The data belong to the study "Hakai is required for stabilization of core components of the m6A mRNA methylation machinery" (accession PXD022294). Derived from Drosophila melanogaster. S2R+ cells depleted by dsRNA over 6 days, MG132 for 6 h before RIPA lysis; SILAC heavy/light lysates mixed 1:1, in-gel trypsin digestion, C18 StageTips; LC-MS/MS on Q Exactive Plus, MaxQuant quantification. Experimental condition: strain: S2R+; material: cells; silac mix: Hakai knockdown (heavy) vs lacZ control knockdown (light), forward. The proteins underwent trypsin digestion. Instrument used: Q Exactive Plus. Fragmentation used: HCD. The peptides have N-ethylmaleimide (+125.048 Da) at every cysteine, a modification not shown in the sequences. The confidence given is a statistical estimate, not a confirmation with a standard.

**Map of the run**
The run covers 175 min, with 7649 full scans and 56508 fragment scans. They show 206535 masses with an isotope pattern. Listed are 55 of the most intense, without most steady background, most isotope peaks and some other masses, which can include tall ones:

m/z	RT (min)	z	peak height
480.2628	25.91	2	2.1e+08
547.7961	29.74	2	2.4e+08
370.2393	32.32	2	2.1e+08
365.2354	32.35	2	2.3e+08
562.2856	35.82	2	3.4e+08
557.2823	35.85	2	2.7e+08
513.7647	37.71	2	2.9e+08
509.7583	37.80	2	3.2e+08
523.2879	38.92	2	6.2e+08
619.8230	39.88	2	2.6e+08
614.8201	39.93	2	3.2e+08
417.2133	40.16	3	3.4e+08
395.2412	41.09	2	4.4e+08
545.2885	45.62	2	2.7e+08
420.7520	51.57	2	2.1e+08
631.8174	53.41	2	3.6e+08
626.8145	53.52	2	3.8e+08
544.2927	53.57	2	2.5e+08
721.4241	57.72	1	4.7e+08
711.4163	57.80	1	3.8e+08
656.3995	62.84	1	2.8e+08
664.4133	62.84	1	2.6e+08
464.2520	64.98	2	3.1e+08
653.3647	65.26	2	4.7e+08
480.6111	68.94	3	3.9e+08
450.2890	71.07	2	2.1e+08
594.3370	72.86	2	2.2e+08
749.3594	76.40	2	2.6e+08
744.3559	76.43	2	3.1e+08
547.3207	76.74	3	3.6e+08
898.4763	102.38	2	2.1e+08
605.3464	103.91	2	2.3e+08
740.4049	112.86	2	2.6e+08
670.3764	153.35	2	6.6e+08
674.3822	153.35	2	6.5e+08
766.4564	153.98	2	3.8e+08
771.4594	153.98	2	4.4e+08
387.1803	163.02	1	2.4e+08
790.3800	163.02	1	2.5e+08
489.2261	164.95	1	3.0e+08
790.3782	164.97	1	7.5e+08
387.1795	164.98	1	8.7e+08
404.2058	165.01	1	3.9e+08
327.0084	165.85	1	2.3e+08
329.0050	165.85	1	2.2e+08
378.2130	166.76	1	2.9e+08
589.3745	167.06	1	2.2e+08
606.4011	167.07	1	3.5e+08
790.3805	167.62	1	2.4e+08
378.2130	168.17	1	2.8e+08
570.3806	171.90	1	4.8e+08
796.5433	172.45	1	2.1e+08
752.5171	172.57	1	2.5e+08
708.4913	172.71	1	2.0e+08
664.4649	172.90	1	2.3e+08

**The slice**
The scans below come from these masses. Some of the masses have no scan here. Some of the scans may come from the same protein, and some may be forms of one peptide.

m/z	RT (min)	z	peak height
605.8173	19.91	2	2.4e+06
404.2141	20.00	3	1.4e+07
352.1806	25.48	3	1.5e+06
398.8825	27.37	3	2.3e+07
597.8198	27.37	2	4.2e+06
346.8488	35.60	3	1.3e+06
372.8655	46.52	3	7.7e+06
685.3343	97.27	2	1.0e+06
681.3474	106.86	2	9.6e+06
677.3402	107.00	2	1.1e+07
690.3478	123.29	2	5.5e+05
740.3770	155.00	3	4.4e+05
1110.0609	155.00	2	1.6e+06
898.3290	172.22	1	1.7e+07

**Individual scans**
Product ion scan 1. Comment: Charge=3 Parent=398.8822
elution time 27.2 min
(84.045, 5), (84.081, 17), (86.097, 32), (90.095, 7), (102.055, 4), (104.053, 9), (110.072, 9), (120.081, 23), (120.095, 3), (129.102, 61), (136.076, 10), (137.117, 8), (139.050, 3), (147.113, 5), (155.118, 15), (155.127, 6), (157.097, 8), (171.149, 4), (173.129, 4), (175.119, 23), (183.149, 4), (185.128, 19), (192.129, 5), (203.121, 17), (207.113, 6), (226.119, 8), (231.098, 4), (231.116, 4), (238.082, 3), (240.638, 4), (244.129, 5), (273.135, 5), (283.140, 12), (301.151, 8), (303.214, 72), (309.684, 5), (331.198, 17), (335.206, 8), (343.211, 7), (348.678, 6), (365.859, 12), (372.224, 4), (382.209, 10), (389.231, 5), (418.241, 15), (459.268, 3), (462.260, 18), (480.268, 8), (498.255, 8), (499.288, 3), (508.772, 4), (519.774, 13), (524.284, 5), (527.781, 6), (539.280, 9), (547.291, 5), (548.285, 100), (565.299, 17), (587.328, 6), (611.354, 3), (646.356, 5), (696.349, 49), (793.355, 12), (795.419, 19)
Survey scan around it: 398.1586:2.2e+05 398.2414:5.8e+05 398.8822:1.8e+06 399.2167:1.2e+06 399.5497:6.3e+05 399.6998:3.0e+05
Hits: {"VGDKVFMDKR": "99%"}
Source protein: Eukaryotic translation initiation factor 3 subunit D-1 (eIF3d1, Q9VCK0)
Fragment matches:
(84.045, 5) unknown, (84.081, 17) immonium K-NH3, (86.097, 32) unknown, (90.095, 7) unknown, (102.055, 4) unknown, (104.053, 9) immonium M, (110.072, 9) unknown, (120.081, 23) immonium F, (120.095, 3) unknown, (129.102, 61) a2, (136.076, 10) unknown, (137.117, 8) unknown, (139.050, 3) unknown, (147.113, 5) unknown, (155.118, 15) unknown, (155.127, 6) unknown, (157.097, 8) b2, (171.149, 4) unknown, (173.129, 4) unknown, (175.119, 23) y1, (183.149, 4) unknown, (185.128, 19) unknown, (192.129, 5) unknown, (203.121, 17) unknown, (207.113, 6) unknown, (226.119, 8) unknown, (231.098, 4) unknown, (231.116, 4) unknown, (238.082, 3) unknown, (240.638, 4) unknown, (244.129, 5) a3, (273.135, 5) unknown, (283.140, 12) unknown, (301.151, 8) GDK internal, (303.214, 72) y2, (309.684, 5) unknown, (331.198, 17) unknown, (335.206, 8) unknown, (343.211, 7) unknown, (348.678, 6) y5²⁺, (365.859, 12) y9³⁺, (372.224, 4) unknown, (382.209, 10) b4-H2O, (389.231, 5) unknown, (418.241, 15) y3, (459.268, 3) unknown, (462.260, 18) y7²⁺, (480.268, 8) unknown, (498.255, 8) unknown, (499.288, 3) b5, (508.772, 4) unknown, (519.774, 13) y8²⁺, (524.284, 5) unknown, (527.781, 6) unknown, (539.280, 9) y9-H2O²⁺, (547.291, 5) unknown, (548.285, 100) y9²⁺, (565.299, 17) unknown, (587.328, 6) unknown, (611.354, 3) unknown, (646.356, 5) b6, (696.349, 49) y5, (793.355, 12) unknown, (795.419, 19) y6

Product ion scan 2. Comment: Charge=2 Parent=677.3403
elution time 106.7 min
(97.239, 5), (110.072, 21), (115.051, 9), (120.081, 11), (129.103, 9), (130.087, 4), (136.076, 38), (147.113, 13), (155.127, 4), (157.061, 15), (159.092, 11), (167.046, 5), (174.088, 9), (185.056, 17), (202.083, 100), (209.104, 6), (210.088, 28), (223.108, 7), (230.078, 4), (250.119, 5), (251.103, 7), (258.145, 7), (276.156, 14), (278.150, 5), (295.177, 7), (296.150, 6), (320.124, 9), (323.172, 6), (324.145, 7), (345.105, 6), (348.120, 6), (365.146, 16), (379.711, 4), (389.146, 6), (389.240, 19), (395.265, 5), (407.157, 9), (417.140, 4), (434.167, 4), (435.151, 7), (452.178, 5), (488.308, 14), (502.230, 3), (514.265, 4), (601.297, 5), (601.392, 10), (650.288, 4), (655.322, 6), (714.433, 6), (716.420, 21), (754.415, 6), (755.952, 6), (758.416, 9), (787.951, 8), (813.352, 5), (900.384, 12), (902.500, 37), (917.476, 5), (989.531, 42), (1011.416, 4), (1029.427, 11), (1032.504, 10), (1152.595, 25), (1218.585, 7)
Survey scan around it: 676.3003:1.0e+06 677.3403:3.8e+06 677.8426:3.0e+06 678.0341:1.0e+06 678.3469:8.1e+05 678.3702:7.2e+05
Hits: {"SNYSWDIVIEK": "99%"}
Source protein: Eukaryotic translation initiation factor 3 subunit D-1 (eIF3d1, Q9VCK0)
Fragment matches:
(97.239, 5) unknown, (110.072, 21) unknown, (115.051, 9) unknown, (120.081, 11) unknown, (129.103, 9) y1-H2O, (130.087, 4) y1-NH3, (136.076, 38) immonium Y, (147.113, 13) y1, (155.127, 4) unknown, (157.061, 15) unknown, (159.092, 11) immonium W, (167.046, 5) unknown, (174.088, 9) a2, (185.056, 17) b2-NH3, (202.083, 100) b2, (209.104, 6) unknown, (210.088, 28) unknown, (223.108, 7) YS-CO internal, (230.078, 4) unknown, (250.119, 5) unknown, (251.103, 7) YS internal, (258.145, 7) y2-H2O, (276.156, 14) y2, (278.150, 5) unknown, (295.177, 7) unknown, (296.150, 6) unknown, (320.124, 9) unknown, (323.172, 6) unknown, (324.145, 7) unknown, (345.105, 6) unknown, (348.120, 6) b3-NH3, (365.146, 16) b3, (379.711, 4) unknown, (389.146, 6) SWD internal, (389.240, 19) y3, (395.265, 5) unknown, (407.157, 9) unknown, (417.140, 4) unknown, (434.167, 4) b4-H2O, (435.151, 7) b4-NH3, (452.178, 5) b4, (488.308, 14) y4, (502.230, 3) SWDI internal, (514.265, 4) WDIV internal, (601.297, 5) unknown, (601.392, 10) y5, (650.288, 4) unknown, (655.322, 6) unknown, (714.433, 6) unknown, (716.420, 21) y6, (754.415, 6) unknown, (755.952, 6) unknown, (758.416, 9) unknown, (787.951, 8) unknown, (813.352, 5) unknown, (900.384, 12) unknown, (902.500, 37) y7, (917.476, 5) unknown, (989.531, 42) y8, (1011.416, 4) unknown, (1029.427, 11) unknown, (1032.504, 10) unknown, (1152.595, 25) y9, (1218.585, 7) unknown

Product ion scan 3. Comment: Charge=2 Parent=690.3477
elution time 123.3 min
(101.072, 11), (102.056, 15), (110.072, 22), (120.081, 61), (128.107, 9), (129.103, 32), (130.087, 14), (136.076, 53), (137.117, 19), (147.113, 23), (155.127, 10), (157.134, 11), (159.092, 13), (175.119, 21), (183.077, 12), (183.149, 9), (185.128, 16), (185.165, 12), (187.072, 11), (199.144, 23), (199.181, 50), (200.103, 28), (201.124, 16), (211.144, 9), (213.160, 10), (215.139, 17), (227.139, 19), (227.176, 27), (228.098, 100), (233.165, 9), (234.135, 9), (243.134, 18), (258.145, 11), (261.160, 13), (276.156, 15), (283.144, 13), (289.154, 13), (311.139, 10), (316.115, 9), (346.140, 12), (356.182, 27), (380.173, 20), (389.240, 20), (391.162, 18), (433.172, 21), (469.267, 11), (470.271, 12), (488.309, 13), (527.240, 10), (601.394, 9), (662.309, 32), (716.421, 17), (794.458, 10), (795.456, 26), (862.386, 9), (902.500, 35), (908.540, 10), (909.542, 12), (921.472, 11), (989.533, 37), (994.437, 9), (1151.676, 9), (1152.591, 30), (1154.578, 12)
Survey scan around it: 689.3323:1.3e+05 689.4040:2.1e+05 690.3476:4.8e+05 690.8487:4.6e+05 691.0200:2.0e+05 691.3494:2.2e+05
Against scan 2, this peptide measures about 26.01 Da heavier. Shared peaks include scan 2's y2, y3, y4, y5, y6, y7, y8 and y9. Moved by the same mass: that scan's b2 to 228.098, b3 to 391.162.
Hits: {"(+26)-SNYSWDIVIEK": "85%"}
Source protein: Eukaryotic translation initiation factor 3 subunit D-1 (eIF3d1, Q9VCK0)
Fragment matches:
(101.072, 11) unknown, (102.056, 15) immonium E, (110.072, 22) unknown, (120.081, 61) unknown, (128.107, 9) unknown, (129.103, 32) y1-H2O, (130.087, 14) y1-NH3, (136.076, 53) immonium Y, (137.117, 19) unknown, (147.113, 23) y1, (155.127, 10) unknown, (157.134, 11) unknown, (159.092, 13) immonium W, (175.119, 21) unknown, (183.077, 12) unknown, (183.149, 9) unknown, (185.128, 16) unknown, (185.165, 12) unknown, (187.072, 11) unknown, (199.144, 23) unknown, (199.181, 50) unknown, (200.103, 28) a2, (201.124, 16) unknown, (211.144, 9) unknown, (213.160, 10) unknown, (215.139, 17) unknown, (227.139, 19) unknown, (227.176, 27) unknown, (228.098, 100) b2, (233.165, 9) unknown, (234.135, 9) unknown, (243.134, 18) unknown, (258.145, 11) y2-H2O, (261.160, 13) unknown, (276.156, 15) y2, (283.144, 13) unknown, (289.154, 13) unknown, (311.139, 10) unknown, (316.115, 9) unknown, (346.140, 12) unknown, (356.182, 27) unknown, (380.173, 20) unknown, (389.240, 20) y3, (391.162, 18) b3, (433.172, 21) unknown, (469.267, 11) unknown, (470.271, 12) unknown, (488.309, 13) y4, (527.240, 10) unknown, (601.394, 9) y5, (662.309, 32) unknown, (716.421, 17) y6, (794.458, 10) unknown, (795.456, 26) unknown, (862.386, 9) unknown, (902.500, 35) y7, (908.540, 10) unknown, (909.542, 12) unknown, (921.472, 11) unknown, (989.533, 37) y8, (994.437, 9) unknown, (1151.676, 9) unknown, (1152.591, 30) y9, (1154.578, 12) unknown

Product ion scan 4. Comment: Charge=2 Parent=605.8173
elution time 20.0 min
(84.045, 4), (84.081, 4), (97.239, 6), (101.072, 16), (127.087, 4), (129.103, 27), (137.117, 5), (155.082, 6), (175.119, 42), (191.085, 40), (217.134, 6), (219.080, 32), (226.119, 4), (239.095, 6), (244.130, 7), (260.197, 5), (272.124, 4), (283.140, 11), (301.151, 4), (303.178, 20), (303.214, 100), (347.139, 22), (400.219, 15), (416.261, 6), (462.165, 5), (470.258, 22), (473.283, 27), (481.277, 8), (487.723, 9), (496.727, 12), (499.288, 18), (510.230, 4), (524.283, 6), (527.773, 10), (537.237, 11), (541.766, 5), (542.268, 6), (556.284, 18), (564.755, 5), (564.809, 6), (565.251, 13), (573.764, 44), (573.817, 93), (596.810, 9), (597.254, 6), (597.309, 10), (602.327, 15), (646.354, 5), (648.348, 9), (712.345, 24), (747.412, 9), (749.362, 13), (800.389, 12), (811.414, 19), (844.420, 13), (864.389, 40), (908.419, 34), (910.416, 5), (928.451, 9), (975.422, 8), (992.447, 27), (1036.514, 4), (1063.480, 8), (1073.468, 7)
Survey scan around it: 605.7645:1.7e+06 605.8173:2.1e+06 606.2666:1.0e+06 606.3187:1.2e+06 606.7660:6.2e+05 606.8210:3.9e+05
Relative to scan 1, the neutral mass is about 16.00 Da heavier. Shared peaks include that scan's b5, b6, y1 and y2. Moved by the same mass, divided by the ion's charge: that scan's y5 to 712.345, y6 to 811.414, y7²⁺ to 470.258, y8²⁺ to 527.773, y9²⁺ to 556.284.
Hits: {"VGDKVFM(ox)DKR": "99%"}
Source protein: Eukaryotic translation initiation factor 3 subunit D-1 (eIF3d1, Q9VCK0)
Fragment matches:
(84.045, 4) unknown, (84.081, 4) immonium K-NH3, (97.239, 6) unknown, (101.072, 16) unknown, (127.087, 4) unknown, (129.103, 27) a2, (137.117, 5) unknown, (155.082, 6) unknown, (175.119, 42) y1, (191.085, 40) unknown, (217.134, 6) unknown, (219.080, 32) unknown, (226.119, 4) unknown, (239.095, 6) unknown, (244.130, 7) a3, (260.197, 5) unknown, (272.124, 4) b3, (283.140, 11) unknown, (301.151, 4) GDK internal, (303.178, 20) unknown, (303.214, 100) y2, (347.139, 22) unknown, (400.219, 15) b4, (416.261, 6) unknown, (462.165, 5) unknown, (470.258, 22) y7²⁺, (473.283, 27) unknown, (481.277, 8) b5-H2O, (487.723, 9) unknown, (496.727, 12) unknown, (499.288, 18) b5, (510.230, 4) unknown, (524.283, 6) y9-CH4SO²⁺, (527.773, 10) y8²⁺, (537.237, 11) unknown, (541.766, 5) unknown, (542.268, 6) unknown, (556.284, 18) y9²⁺, (564.755, 5) unknown, (564.809, 6) unknown, (565.251, 13) unknown, (573.764, 44) unknown, (573.817, 93) precursor-CH4SO²⁺, (596.810, 9) precursor-H2O²⁺, (597.254, 6) unknown, (597.309, 10) precursor-NH3²⁺, (602.327, 15) unknown, (646.354, 5) b6, (648.348, 9) y5-CH4SO, (712.345, 24) y5, (747.412, 9) y6-CH4SO, (749.362, 13) unknown, (800.389, 12) unknown, (811.414, 19) y6, (844.420, 13) b8-CH4SO, (864.389, 40) unknown, (908.419, 34) b8, (910.416, 5) unknown, (928.451, 9) unknown, (975.422, 8) unknown, (992.447, 27) unknown, (1036.514, 4) b9, (1063.480, 8) unknown, (1073.468, 7) unknown
Further peaks fit a co-eluting peptide: M(ox)AQDM(ox)EGLQR, 2+, precursor 605.76. Ions: 219.080: b2, 303.178: y2, 347.139: b3, 416.261: y3, 462.165: b4, 473.283: y4, 602.327: y5, 749.362: y6, 864.389: y7, 992.447: y8, 1063.480: y9

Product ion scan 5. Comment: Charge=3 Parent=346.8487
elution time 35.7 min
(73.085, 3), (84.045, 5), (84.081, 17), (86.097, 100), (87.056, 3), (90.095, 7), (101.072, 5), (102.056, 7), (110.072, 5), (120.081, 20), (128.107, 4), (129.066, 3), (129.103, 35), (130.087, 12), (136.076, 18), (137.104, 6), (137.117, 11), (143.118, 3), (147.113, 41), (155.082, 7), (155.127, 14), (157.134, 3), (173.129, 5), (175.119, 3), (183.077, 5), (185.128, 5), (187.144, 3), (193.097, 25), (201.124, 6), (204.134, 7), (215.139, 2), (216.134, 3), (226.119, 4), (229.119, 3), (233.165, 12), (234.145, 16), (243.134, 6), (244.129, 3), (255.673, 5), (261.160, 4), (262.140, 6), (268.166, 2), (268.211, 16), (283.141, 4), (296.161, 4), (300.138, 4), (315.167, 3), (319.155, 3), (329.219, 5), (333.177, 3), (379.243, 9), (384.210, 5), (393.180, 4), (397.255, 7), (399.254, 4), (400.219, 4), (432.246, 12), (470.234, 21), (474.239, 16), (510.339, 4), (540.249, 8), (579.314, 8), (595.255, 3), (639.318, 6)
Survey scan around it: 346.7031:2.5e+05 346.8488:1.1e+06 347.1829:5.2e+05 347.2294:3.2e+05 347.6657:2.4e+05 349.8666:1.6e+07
Relative to scan 1, the neutral mass is about 156.10 Da lighter. Moved by the same mass, divided by the ion's charge: that scan's y2 to 147.113 (y1 here), y3 to 262.140 (y2 here), y5 to 540.249 (y4 here), y6 to 639.318 (y5 here), y7²⁺ to 384.210 (y6²⁺ here).
Hits: {"VGDKVFMDK": "99%"}
Source protein: Eukaryotic translation initiation factor 3 subunit D-1 (eIF3d1, Q9VCK0)
Fragment matches:
(73.085, 3) unknown, (84.045, 5) unknown, (84.081, 17) immonium K-NH3, (86.097, 100) unknown, (87.056, 3) unknown, (90.095, 7) unknown, (101.072, 5) unknown, (102.056, 7) unknown, (110.072, 5) unknown, (120.081, 20) immonium F, (128.107, 4) unknown, (129.066, 3) unknown, (129.103, 35) a2, (130.087, 12) y1-NH3, (136.076, 18) unknown, (137.104, 6) unknown, (137.117, 11) unknown, (143.118, 3) unknown, (147.113, 41) y1, (155.082, 7) unknown, (155.127, 14) unknown, (157.134, 3) unknown, (173.129, 5) unknown, (175.119, 3) unknown, (183.077, 5) unknown, (185.128, 5) unknown, (187.144, 3) unknown, (193.097, 25) unknown, (201.124, 6) unknown, (204.134, 7) unknown, (215.139, 2) unknown, (216.134, 3) unknown, (226.119, 4) unknown, (229.119, 3) unknown, (233.165, 12) unknown, (234.145, 16) unknown, (243.134, 6) unknown, (244.129, 3) a3, (255.673, 5) unknown, (261.160, 4) unknown, (262.140, 6) y2, (268.166, 2) unknown, (268.211, 16) unknown, (283.141, 4) unknown, (296.161, 4) unknown, (300.138, 4) unknown, (315.167, 3) b6-NH3²⁺, (319.155, 3) unknown, (329.219, 5) unknown, (333.177, 3) unknown, (379.243, 9) unknown, (384.210, 5) y6²⁺, (393.180, 4) y3, (397.255, 7) unknown, (399.254, 4) unknown, (400.219, 4) b4, (432.246, 12) unknown, (470.234, 21) y8²⁺, (474.239, 16) unknown, (510.339, 4) unknown, (540.249, 8) y4, (579.314, 8) unknown, (595.255, 3) unknown, (639.318, 6) y5

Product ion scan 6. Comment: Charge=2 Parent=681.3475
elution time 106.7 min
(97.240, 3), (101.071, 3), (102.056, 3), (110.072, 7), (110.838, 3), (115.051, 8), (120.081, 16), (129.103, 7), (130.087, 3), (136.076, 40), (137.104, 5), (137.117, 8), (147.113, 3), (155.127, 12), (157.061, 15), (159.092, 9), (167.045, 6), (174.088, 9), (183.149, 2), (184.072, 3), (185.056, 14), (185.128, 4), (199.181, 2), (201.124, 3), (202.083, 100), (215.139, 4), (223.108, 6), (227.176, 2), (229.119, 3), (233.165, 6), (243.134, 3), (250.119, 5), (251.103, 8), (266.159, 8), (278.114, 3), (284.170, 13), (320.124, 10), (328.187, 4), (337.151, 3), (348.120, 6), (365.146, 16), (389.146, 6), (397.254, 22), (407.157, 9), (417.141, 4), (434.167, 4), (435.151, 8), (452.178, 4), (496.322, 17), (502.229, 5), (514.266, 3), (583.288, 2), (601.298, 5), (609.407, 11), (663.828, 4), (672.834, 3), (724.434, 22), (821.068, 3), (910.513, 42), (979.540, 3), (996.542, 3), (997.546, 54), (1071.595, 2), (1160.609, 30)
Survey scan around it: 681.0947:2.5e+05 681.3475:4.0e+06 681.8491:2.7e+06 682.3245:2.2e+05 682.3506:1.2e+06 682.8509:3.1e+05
Relative to scan 2, the neutral mass is about 8.01 Da heavier. Shared peaks include that scan's b2, b3 and b4. Shifted by that mass: scan 2's y1 to 155.127, y2 to 284.170, y3 to 397.254, y4 to 496.322, y5 to 609.407.
Hits: {"SNYSWDIVIEK(+8)": "99%"}
Source protein: Eukaryotic translation initiation factor 3 subunit D-1 (eIF3d1, Q9VCK0)
Fragment matches:
(97.240, 3) unknown, (101.071, 3) unknown, (102.056, 3) immonium E, (110.072, 7) unknown, (110.838, 3) unknown, (115.051, 8) unknown, (120.081, 16) unknown, (129.103, 7) unknown, (130.087, 3) unknown, (136.076, 40) immonium Y, (137.104, 5) unknown, (137.117, 8) y1-H2O, (147.113, 3) unknown, (155.127, 12) y1, (157.061, 15) unknown, (159.092, 9) immonium W, (167.045, 6) unknown, (174.088, 9) a2, (183.149, 2) unknown, (184.072, 3) b2-H2O, (185.056, 14) b2-NH3, (185.128, 4) unknown, (199.181, 2) unknown, (201.124, 3) DI-CO internal, (202.083, 100) b2, (215.139, 4) IE-CO internal, (223.108, 6) YS-CO internal, (227.176, 2) unknown, (229.119, 3) DI internal, (233.165, 6) unknown, (243.134, 3) IE internal, (250.119, 5) NY-CO internal, (251.103, 8) YS internal, (266.159, 8) y2-H2O, (278.114, 3) NY internal, (284.170, 13) y2, (320.124, 10) unknown, (328.187, 4) DIV internal, (337.151, 3) a3, (348.120, 6) b3-NH3, (365.146, 16) b3, (389.146, 6) SWD internal, (397.254, 22) y3, (407.157, 9) unknown, (417.141, 4) unknown, (434.167, 4) b4-H2O, (435.151, 8) b4-NH3, (452.178, 4) b4, (496.322, 17) y4, (502.229, 5) SWDI internal, (514.266, 3) WDIV internal, (583.288, 2) unknown, (601.298, 5) unknown, (609.407, 11) y5, (663.828, 4) unknown, (672.834, 3) precursor-NH3²⁺, (724.434, 22) y6, (821.068, 3) unknown, (910.513, 42) y7, (979.540, 3) y8-H2O, (996.542, 3) unknown, (997.546, 54) y8, (1071.595, 2) unknown, (1160.609, 30) y9

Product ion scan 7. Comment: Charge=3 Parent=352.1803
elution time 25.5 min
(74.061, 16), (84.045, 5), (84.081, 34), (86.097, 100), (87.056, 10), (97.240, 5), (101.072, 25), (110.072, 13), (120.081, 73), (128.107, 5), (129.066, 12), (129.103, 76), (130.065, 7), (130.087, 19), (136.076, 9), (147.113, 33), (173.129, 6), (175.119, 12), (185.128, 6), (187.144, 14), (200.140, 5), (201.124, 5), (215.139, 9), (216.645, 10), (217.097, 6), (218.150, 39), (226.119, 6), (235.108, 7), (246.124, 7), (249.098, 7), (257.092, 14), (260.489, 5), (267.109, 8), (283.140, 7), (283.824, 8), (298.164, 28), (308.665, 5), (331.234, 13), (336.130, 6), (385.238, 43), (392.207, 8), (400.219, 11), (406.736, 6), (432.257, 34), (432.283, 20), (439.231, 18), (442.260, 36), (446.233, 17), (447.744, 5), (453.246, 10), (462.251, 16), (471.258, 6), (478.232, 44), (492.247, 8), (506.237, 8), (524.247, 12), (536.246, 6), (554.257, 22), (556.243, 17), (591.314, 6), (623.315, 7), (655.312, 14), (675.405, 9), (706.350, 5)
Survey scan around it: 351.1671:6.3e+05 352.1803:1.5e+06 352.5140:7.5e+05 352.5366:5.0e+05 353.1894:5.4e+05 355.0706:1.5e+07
Against scan 5, this peptide measures about 15.99 Da heavier. The peaks in common include that scan's b4 and y1. Shifted by that mass, divided by the ion's charge: that scan's y4 to 556.243, y5 to 655.312, y6²⁺ to 392.207, y8²⁺ to 478.232.
Hits: {"VGDKVFM(ox)DK": "99%"}
Source protein: Eukaryotic translation initiation factor 3 subunit D-1 (eIF3d1, Q9VCK0)
Fragment matches:
(74.061, 16) y1²⁺, (84.045, 5) unknown, (84.081, 34) immonium K-NH3, (86.097, 100) unknown, (87.056, 10) unknown, (97.240, 5) unknown, (101.072, 25) unknown, (110.072, 13) unknown, (120.081, 73) immonium F, (128.107, 5) unknown, (129.066, 12) unknown, (129.103, 76) a2, (130.065, 7) unknown, (130.087, 19) y1-NH3, (136.076, 9) unknown, (147.113, 33) y1, (173.129, 6) unknown, (175.119, 12) unknown, (185.128, 6) unknown, (187.144, 14) unknown, (200.140, 5) unknown, (201.124, 5) unknown, (215.139, 9) unknown, (216.645, 10) unknown, (217.097, 6) unknown, (218.150, 39) unknown, (226.119, 6) unknown, (235.108, 7) unknown, (246.124, 7) unknown, (249.098, 7) unknown, (257.092, 14) unknown, (260.489, 5) unknown, (267.109, 8) unknown, (283.140, 7) unknown, (283.824, 8) unknown, (298.164, 28) unknown, (308.665, 5) unknown, (331.234, 13) unknown, (336.130, 6) unknown, (385.238, 43) unknown, (392.207, 8) y6²⁺, (400.219, 11) b4, (406.736, 6) unknown, (432.257, 34) unknown, (432.283, 20) unknown, (439.231, 18) unknown, (442.260, 36) unknown, (446.233, 17) y8-CH4SO²⁺, (447.744, 5) unknown, (453.246, 10) unknown, (462.251, 16) unknown, (471.258, 6) unknown, (478.232, 44) y8²⁺, (492.247, 8) y4-CH4SO, (506.237, 8) unknown, (524.247, 12) unknown, (536.246, 6) unknown, (554.257, 22) unknown, (556.243, 17) y4, (591.314, 6) y5-CH4SO, (623.315, 7) unknown, (655.312, 14) y5, (675.405, 9) unknown, (706.350, 5) unknown
Further peaks fit a co-eluting peptide: LEHSGVTIAK, 3+, precursor 352.20. Ions: 218.150: y2, 331.234: y3, 432.283: y4, 524.247: b5, 623.315: b6, 675.405: y7

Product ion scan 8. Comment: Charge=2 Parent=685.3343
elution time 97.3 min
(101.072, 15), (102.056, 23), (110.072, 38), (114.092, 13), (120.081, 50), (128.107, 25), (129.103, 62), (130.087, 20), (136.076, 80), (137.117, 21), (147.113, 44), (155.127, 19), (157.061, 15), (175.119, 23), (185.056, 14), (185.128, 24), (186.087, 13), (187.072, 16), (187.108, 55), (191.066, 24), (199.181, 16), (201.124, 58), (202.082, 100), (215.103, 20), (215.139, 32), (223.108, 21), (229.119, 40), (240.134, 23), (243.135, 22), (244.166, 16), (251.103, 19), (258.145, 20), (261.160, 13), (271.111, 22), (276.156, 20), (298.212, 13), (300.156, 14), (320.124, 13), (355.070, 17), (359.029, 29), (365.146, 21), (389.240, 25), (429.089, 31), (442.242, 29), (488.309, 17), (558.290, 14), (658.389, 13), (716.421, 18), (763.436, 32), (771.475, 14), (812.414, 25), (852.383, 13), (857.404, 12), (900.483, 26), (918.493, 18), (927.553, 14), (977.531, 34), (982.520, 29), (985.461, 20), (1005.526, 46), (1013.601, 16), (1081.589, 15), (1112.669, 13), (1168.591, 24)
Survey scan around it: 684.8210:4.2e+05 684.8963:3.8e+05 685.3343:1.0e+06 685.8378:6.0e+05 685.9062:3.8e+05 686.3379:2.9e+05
Compared with scan 2, the neutral mass is about 15.99 Da heavier. The peaks in common include scan 2's b2, b3, y1, y2, y3, y4 and y6. Moved by the same mass: scan 2's y7 to 918.493, y8 to 1005.526, y9 to 1168.591.
Hits: {"SNYSW(ox)DIVIEK": "90%"}
Source protein: Eukaryotic translation initiation factor 3 subunit D-1 (eIF3d1, Q9VCK0)
Fragment matches:
(101.072, 15) unknown, (102.056, 23) immonium E, (110.072, 38) unknown, (114.092, 13) unknown, (120.081, 50) unknown, (128.107, 25) unknown, (129.103, 62) y1-H2O, (130.087, 20) y1-NH3, (136.076, 80) immonium Y, (137.117, 21) unknown, (147.113, 44) y1, (155.127, 19) unknown, (157.061, 15) unknown, (175.119, 23) unknown, (185.056, 14) b2-NH3, (185.128, 24) unknown, (186.087, 13) unknown, (187.072, 16) unknown, (187.108, 55) unknown, (191.066, 24) unknown, (199.181, 16) unknown, (201.124, 58) unknown, (202.082, 100) b2, (215.103, 20) unknown, (215.139, 32) unknown, (223.108, 21) unknown, (229.119, 40) unknown, (240.134, 23) unknown, (243.135, 22) unknown, (244.166, 16) unknown, (251.103, 19) unknown, (258.145, 20) y2-H2O, (261.160, 13) unknown, (271.111, 22) unknown, (276.156, 20) y2, (298.212, 13) unknown, (300.156, 14) unknown, (320.124, 13) unknown, (355.070, 17) unknown, (359.029, 29) unknown, (365.146, 21) b3, (389.240, 25) y3, (429.089, 31) unknown, (442.242, 29) unknown, (488.309, 17) y4, (558.290, 14) unknown, (658.389, 13) unknown, (716.421, 18) y6, (763.436, 32) unknown, (771.475, 14) unknown, (812.414, 25) unknown, (852.383, 13) unknown, (857.404, 12) unknown, (900.483, 26) y7-H2O, (918.493, 18) y7, (927.553, 14) unknown, (977.531, 34) unknown, (982.520, 29) unknown, (985.461, 20) unknown, (1005.526, 46) y8, (1013.601, 16) unknown, (1081.589, 15) unknown, (1112.669, 13) unknown, (1168.591, 24) y9

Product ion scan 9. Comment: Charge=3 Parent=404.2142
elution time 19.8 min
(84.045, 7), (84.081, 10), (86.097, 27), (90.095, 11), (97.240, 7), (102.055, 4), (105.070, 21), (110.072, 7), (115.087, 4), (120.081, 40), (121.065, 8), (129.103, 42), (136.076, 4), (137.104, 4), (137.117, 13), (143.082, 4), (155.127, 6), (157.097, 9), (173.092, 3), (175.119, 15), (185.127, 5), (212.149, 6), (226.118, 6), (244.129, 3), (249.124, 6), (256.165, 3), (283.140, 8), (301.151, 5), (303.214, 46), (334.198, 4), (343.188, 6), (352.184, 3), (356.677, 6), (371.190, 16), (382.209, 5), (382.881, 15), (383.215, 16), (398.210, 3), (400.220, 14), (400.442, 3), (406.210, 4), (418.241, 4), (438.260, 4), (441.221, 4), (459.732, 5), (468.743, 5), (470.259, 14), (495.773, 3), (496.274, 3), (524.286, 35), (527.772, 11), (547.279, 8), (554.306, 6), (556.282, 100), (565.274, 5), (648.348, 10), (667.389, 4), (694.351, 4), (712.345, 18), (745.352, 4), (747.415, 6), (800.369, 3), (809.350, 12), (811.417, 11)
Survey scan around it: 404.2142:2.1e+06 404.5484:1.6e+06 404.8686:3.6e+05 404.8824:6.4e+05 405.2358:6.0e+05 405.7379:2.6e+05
Same neutral mass as scan 4, in a different charge state and at about the same time. Recurring here: scan 4's b4, y1, y2, y5, y6, y7²⁺, y8²⁺ and y9²⁺.
Hits: {"VGDKVFM(ox)DKR": "99%"}
Source protein: Eukaryotic translation initiation factor 3 subunit D-1 (eIF3d1, Q9VCK0)
Fragment matches:
(84.045, 7) unknown, (84.081, 10) immonium K-NH3, (86.097, 27) unknown, (90.095, 11) unknown, (97.240, 7) unknown, (102.055, 4) unknown, (105.070, 21) unknown, (110.072, 7) unknown, (115.087, 4) unknown, (120.081, 40) immonium F, (121.065, 8) unknown, (129.103, 42) a2, (136.076, 4) unknown, (137.104, 4) unknown, (137.117, 13) unknown, (143.082, 4) unknown, (155.127, 6) unknown, (157.097, 9) b2, (173.092, 3) unknown, (175.119, 15) y1, (185.127, 5) unknown, (212.149, 6) unknown, (226.118, 6) unknown, (244.129, 3) a3, (249.124, 6) unknown, (256.165, 3) unknown, (283.140, 8) y4²⁺, (301.151, 5) GDK internal, (303.214, 46) y2, (334.198, 4) unknown, (343.188, 6) unknown, (352.184, 3) y8³⁺, (356.677, 6) y5²⁺, (371.190, 16) y9³⁺, (382.209, 5) b4-H2O, (382.881, 15) precursor-CH4SO³⁺, (383.215, 16) precursor-CH4SO³⁺+i, (398.210, 3) precursor-H2O³⁺, (400.220, 14) b4, (400.442, 3) unknown, (406.210, 4) y6²⁺, (418.241, 4) y3, (438.260, 4) y7-CH4SO²⁺, (441.221, 4) unknown, (459.732, 5) unknown, (468.743, 5) unknown, (470.259, 14) y7²⁺, (495.773, 3) y8-CH4SO²⁺, (496.274, 3) y8-CH4SO²⁺+i, (524.286, 35) y9-CH4SO²⁺, (527.772, 11) y8²⁺, (547.279, 8) y9-H2O²⁺, (554.306, 6) unknown, (556.282, 100) y9²⁺, (565.274, 5) y4, (648.348, 10) y5-CH4SO, (667.389, 4) unknown, (694.351, 4) unknown, (712.345, 18) y5, (745.352, 4) unknown, (747.415, 6) y6-CH4SO, (800.369, 3) unknown, (809.350, 12) unknown, (811.417, 11) y6

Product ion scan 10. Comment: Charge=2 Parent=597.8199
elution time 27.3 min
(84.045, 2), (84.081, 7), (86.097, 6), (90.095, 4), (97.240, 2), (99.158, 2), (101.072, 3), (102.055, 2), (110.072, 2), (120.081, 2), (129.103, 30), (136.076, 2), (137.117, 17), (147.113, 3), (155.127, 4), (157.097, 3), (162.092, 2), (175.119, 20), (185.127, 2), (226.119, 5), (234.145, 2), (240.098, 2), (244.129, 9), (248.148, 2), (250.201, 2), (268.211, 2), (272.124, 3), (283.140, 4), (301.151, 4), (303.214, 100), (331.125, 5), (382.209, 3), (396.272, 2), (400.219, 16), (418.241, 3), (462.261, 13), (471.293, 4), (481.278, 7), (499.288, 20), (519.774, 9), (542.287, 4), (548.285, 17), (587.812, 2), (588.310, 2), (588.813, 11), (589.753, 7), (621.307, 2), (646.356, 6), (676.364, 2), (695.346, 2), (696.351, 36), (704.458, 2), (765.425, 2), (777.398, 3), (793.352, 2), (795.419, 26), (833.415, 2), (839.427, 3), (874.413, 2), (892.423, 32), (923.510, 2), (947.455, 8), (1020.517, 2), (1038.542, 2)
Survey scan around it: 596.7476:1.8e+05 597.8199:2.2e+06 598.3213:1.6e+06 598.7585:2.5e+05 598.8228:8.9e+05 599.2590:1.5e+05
The same neutral mass as scan 1, in a different charge state and at about the same time. Recurring here: that scan's y1, y2, y3, y5, y6, y7²⁺, y8²⁺ and y9²⁺.
Hits: {"VGDKVFMDKR": "99%"}
Source protein: Eukaryotic translation initiation factor 3 subunit D-1 (eIF3d1, Q9VCK0)
Fragment matches:
(84.045, 2) unknown, (84.081, 7) immonium K-NH3, (86.097, 6) unknown, (90.095, 4) unknown, (97.240, 2) unknown, (99.158, 2) unknown, (101.072, 3) unknown, (102.055, 2) unknown, (110.072, 2) unknown, (120.081, 2) immonium F, (129.103, 30) a2, (136.076, 2) unknown, (137.117, 17) unknown, (147.113, 3) unknown, (155.127, 4) unknown, (157.097, 3) b2, (162.092, 2) unknown, (175.119, 20) y1, (185.127, 2) unknown, (226.119, 5) unknown, (234.145, 2) unknown, (240.098, 2) unknown, (244.129, 9) a3, (248.148, 2) unknown, (250.201, 2) unknown, (268.211, 2) unknown, (272.124, 3) b3, (283.140, 4) unknown, (301.151, 4) GDK internal, (303.214, 100) y2, (331.125, 5) unknown, (382.209, 3) b4-H2O, (396.272, 2) unknown, (400.219, 16) b4, (418.241, 3) y3, (462.261, 13) y7²⁺, (471.293, 4) a5, (481.278, 7) b5-H2O, (499.288, 20) b5, (519.774, 9) y8²⁺, (542.287, 4) unknown, (548.285, 17) y9²⁺, (587.812, 2) unknown, (588.310, 2) unknown, (588.813, 11) precursor-H2O²⁺, (589.753, 7) unknown, (621.307, 2) unknown, (646.356, 6) b6, (676.364, 2) unknown, (695.346, 2) unknown, (696.351, 36) y5, (704.458, 2) unknown, (765.425, 2) unknown, (777.398, 3) b7, (793.352, 2) unknown, (795.419, 26) y6, (833.415, 2) unknown, (839.427, 3) unknown, (874.413, 2) b8-H2O, (892.423, 32) b8, (923.510, 2) y7, (947.455, 8) unknown, (1020.517, 2) b9, (1038.542, 2) y8

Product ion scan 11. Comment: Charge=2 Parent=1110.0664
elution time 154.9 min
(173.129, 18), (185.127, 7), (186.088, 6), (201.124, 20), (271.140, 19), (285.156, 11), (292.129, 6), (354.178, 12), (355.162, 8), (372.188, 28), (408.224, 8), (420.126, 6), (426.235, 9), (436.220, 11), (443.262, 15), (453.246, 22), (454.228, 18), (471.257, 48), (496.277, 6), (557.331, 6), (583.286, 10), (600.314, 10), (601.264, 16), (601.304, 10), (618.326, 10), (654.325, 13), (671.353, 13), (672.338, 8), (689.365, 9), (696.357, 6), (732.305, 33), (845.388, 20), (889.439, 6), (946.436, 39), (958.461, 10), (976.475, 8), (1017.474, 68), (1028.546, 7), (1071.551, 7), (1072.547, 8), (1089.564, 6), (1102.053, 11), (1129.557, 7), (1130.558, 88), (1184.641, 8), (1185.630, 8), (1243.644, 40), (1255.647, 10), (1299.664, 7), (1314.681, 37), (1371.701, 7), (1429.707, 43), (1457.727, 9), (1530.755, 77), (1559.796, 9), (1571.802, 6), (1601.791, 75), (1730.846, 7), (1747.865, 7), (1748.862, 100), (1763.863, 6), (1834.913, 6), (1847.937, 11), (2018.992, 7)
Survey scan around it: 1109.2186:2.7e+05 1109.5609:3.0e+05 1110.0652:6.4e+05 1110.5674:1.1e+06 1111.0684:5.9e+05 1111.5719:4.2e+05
Hits: {"TVGNVFATDAILATIMCSTR(+10)": "90%"}
Source protein: Eukaryotic translation initiation factor 3 subunit D-1 (eIF3d1, Q9VCK0)
Fragment matches:
(173.129, 18) a2, (185.127, 7) y1, (186.088, 6) unknown, (201.124, 20) b2, (271.140, 19) VGN internal, (285.156, 11) unknown, (292.129, 6) unknown, (354.178, 12) b4-H2O, (355.162, 8) b4-NH3, (372.188, 28) b4, (408.224, 8) unknown, (420.126, 6) unknown, (426.235, 9) unknown, (436.220, 11) unknown, (443.262, 15) a5, (453.246, 22) b5-H2O, (454.228, 18) b5-NH3, (471.257, 48) b5, (496.277, 6) unknown, (557.331, 6) unknown, (583.286, 10) unknown, (600.314, 10) b6-H2O, (601.264, 16) y4, (601.304, 10) b6-NH3, (618.326, 10) b6, (654.325, 13) unknown, (671.353, 13) b7-H2O, (672.338, 8) b7-NH3, (689.365, 9) b7, (696.357, 6) unknown, (732.305, 33) y5, (845.388, 20) y6, (889.439, 6) unknown, (946.436, 39) y7, (958.461, 10) b10-H2O, (976.475, 8) b10, (1017.474, 68) y8, (1028.546, 7) unknown, (1071.551, 7) b11-H2O, (1072.547, 8) b11-H2O+i, (1089.564, 6) b11, (1102.053, 11) unknown, (1129.557, 7) unknown, (1130.558, 88) y9, (1184.641, 8) b12-H2O, (1185.630, 8) unknown, (1243.644, 40) y10, (1255.647, 10) unknown, (1299.664, 7) unknown, (1314.681, 37) y11, (1371.701, 7) unknown, (1429.707, 43) y12, (1457.727, 9) unknown, (1530.755, 77) y13, (1559.796, 9) unknown, (1571.802, 6) unknown, (1601.791, 75) y14, (1730.846, 7) y15-H2O, (1747.865, 7) unknown, (1748.862, 100) y15, (1763.863, 6) unknown, (1834.913, 6) unknown, (1847.937, 11) y16, (2018.992, 7) y18

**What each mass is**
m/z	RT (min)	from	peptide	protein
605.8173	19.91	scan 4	VGDKVFM(ox)DKR	eIF3d1
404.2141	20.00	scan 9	VGDKVFM(ox)DKR	eIF3d1
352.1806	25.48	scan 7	VGDKVFM(ox)DK	eIF3d1
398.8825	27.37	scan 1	VGDKVFMDKR	eIF3d1
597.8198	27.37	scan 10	VGDKVFMDKR	eIF3d1
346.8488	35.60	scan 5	VGDKVFMDK	eIF3d1
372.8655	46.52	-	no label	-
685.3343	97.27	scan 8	SNYSW(ox)DIVIEK	eIF3d1
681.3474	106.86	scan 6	SNYSWDIVIEK(+8)	eIF3d1
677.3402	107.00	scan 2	SNYSWDIVIEK	eIF3d1
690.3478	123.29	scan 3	(+26)-SNYSWDIVIEK	eIF3d1
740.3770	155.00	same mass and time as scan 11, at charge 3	TVGNVFATDAILATIMCSTR(+10)	eIF3d1
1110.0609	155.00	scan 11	TVGNVFATDAILATIMCSTR(+10)	eIF3d1
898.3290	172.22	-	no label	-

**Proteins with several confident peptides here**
- Scans 1, 2, 3, 4, 5, 6, 7, 8, 9, 10 and 11: 4 peptides of Eukaryotic translation initiation factor 3 subunit D-1 (eIF3d1, Q9VCK0). These scans cover residues 247-287 of its 560 residues.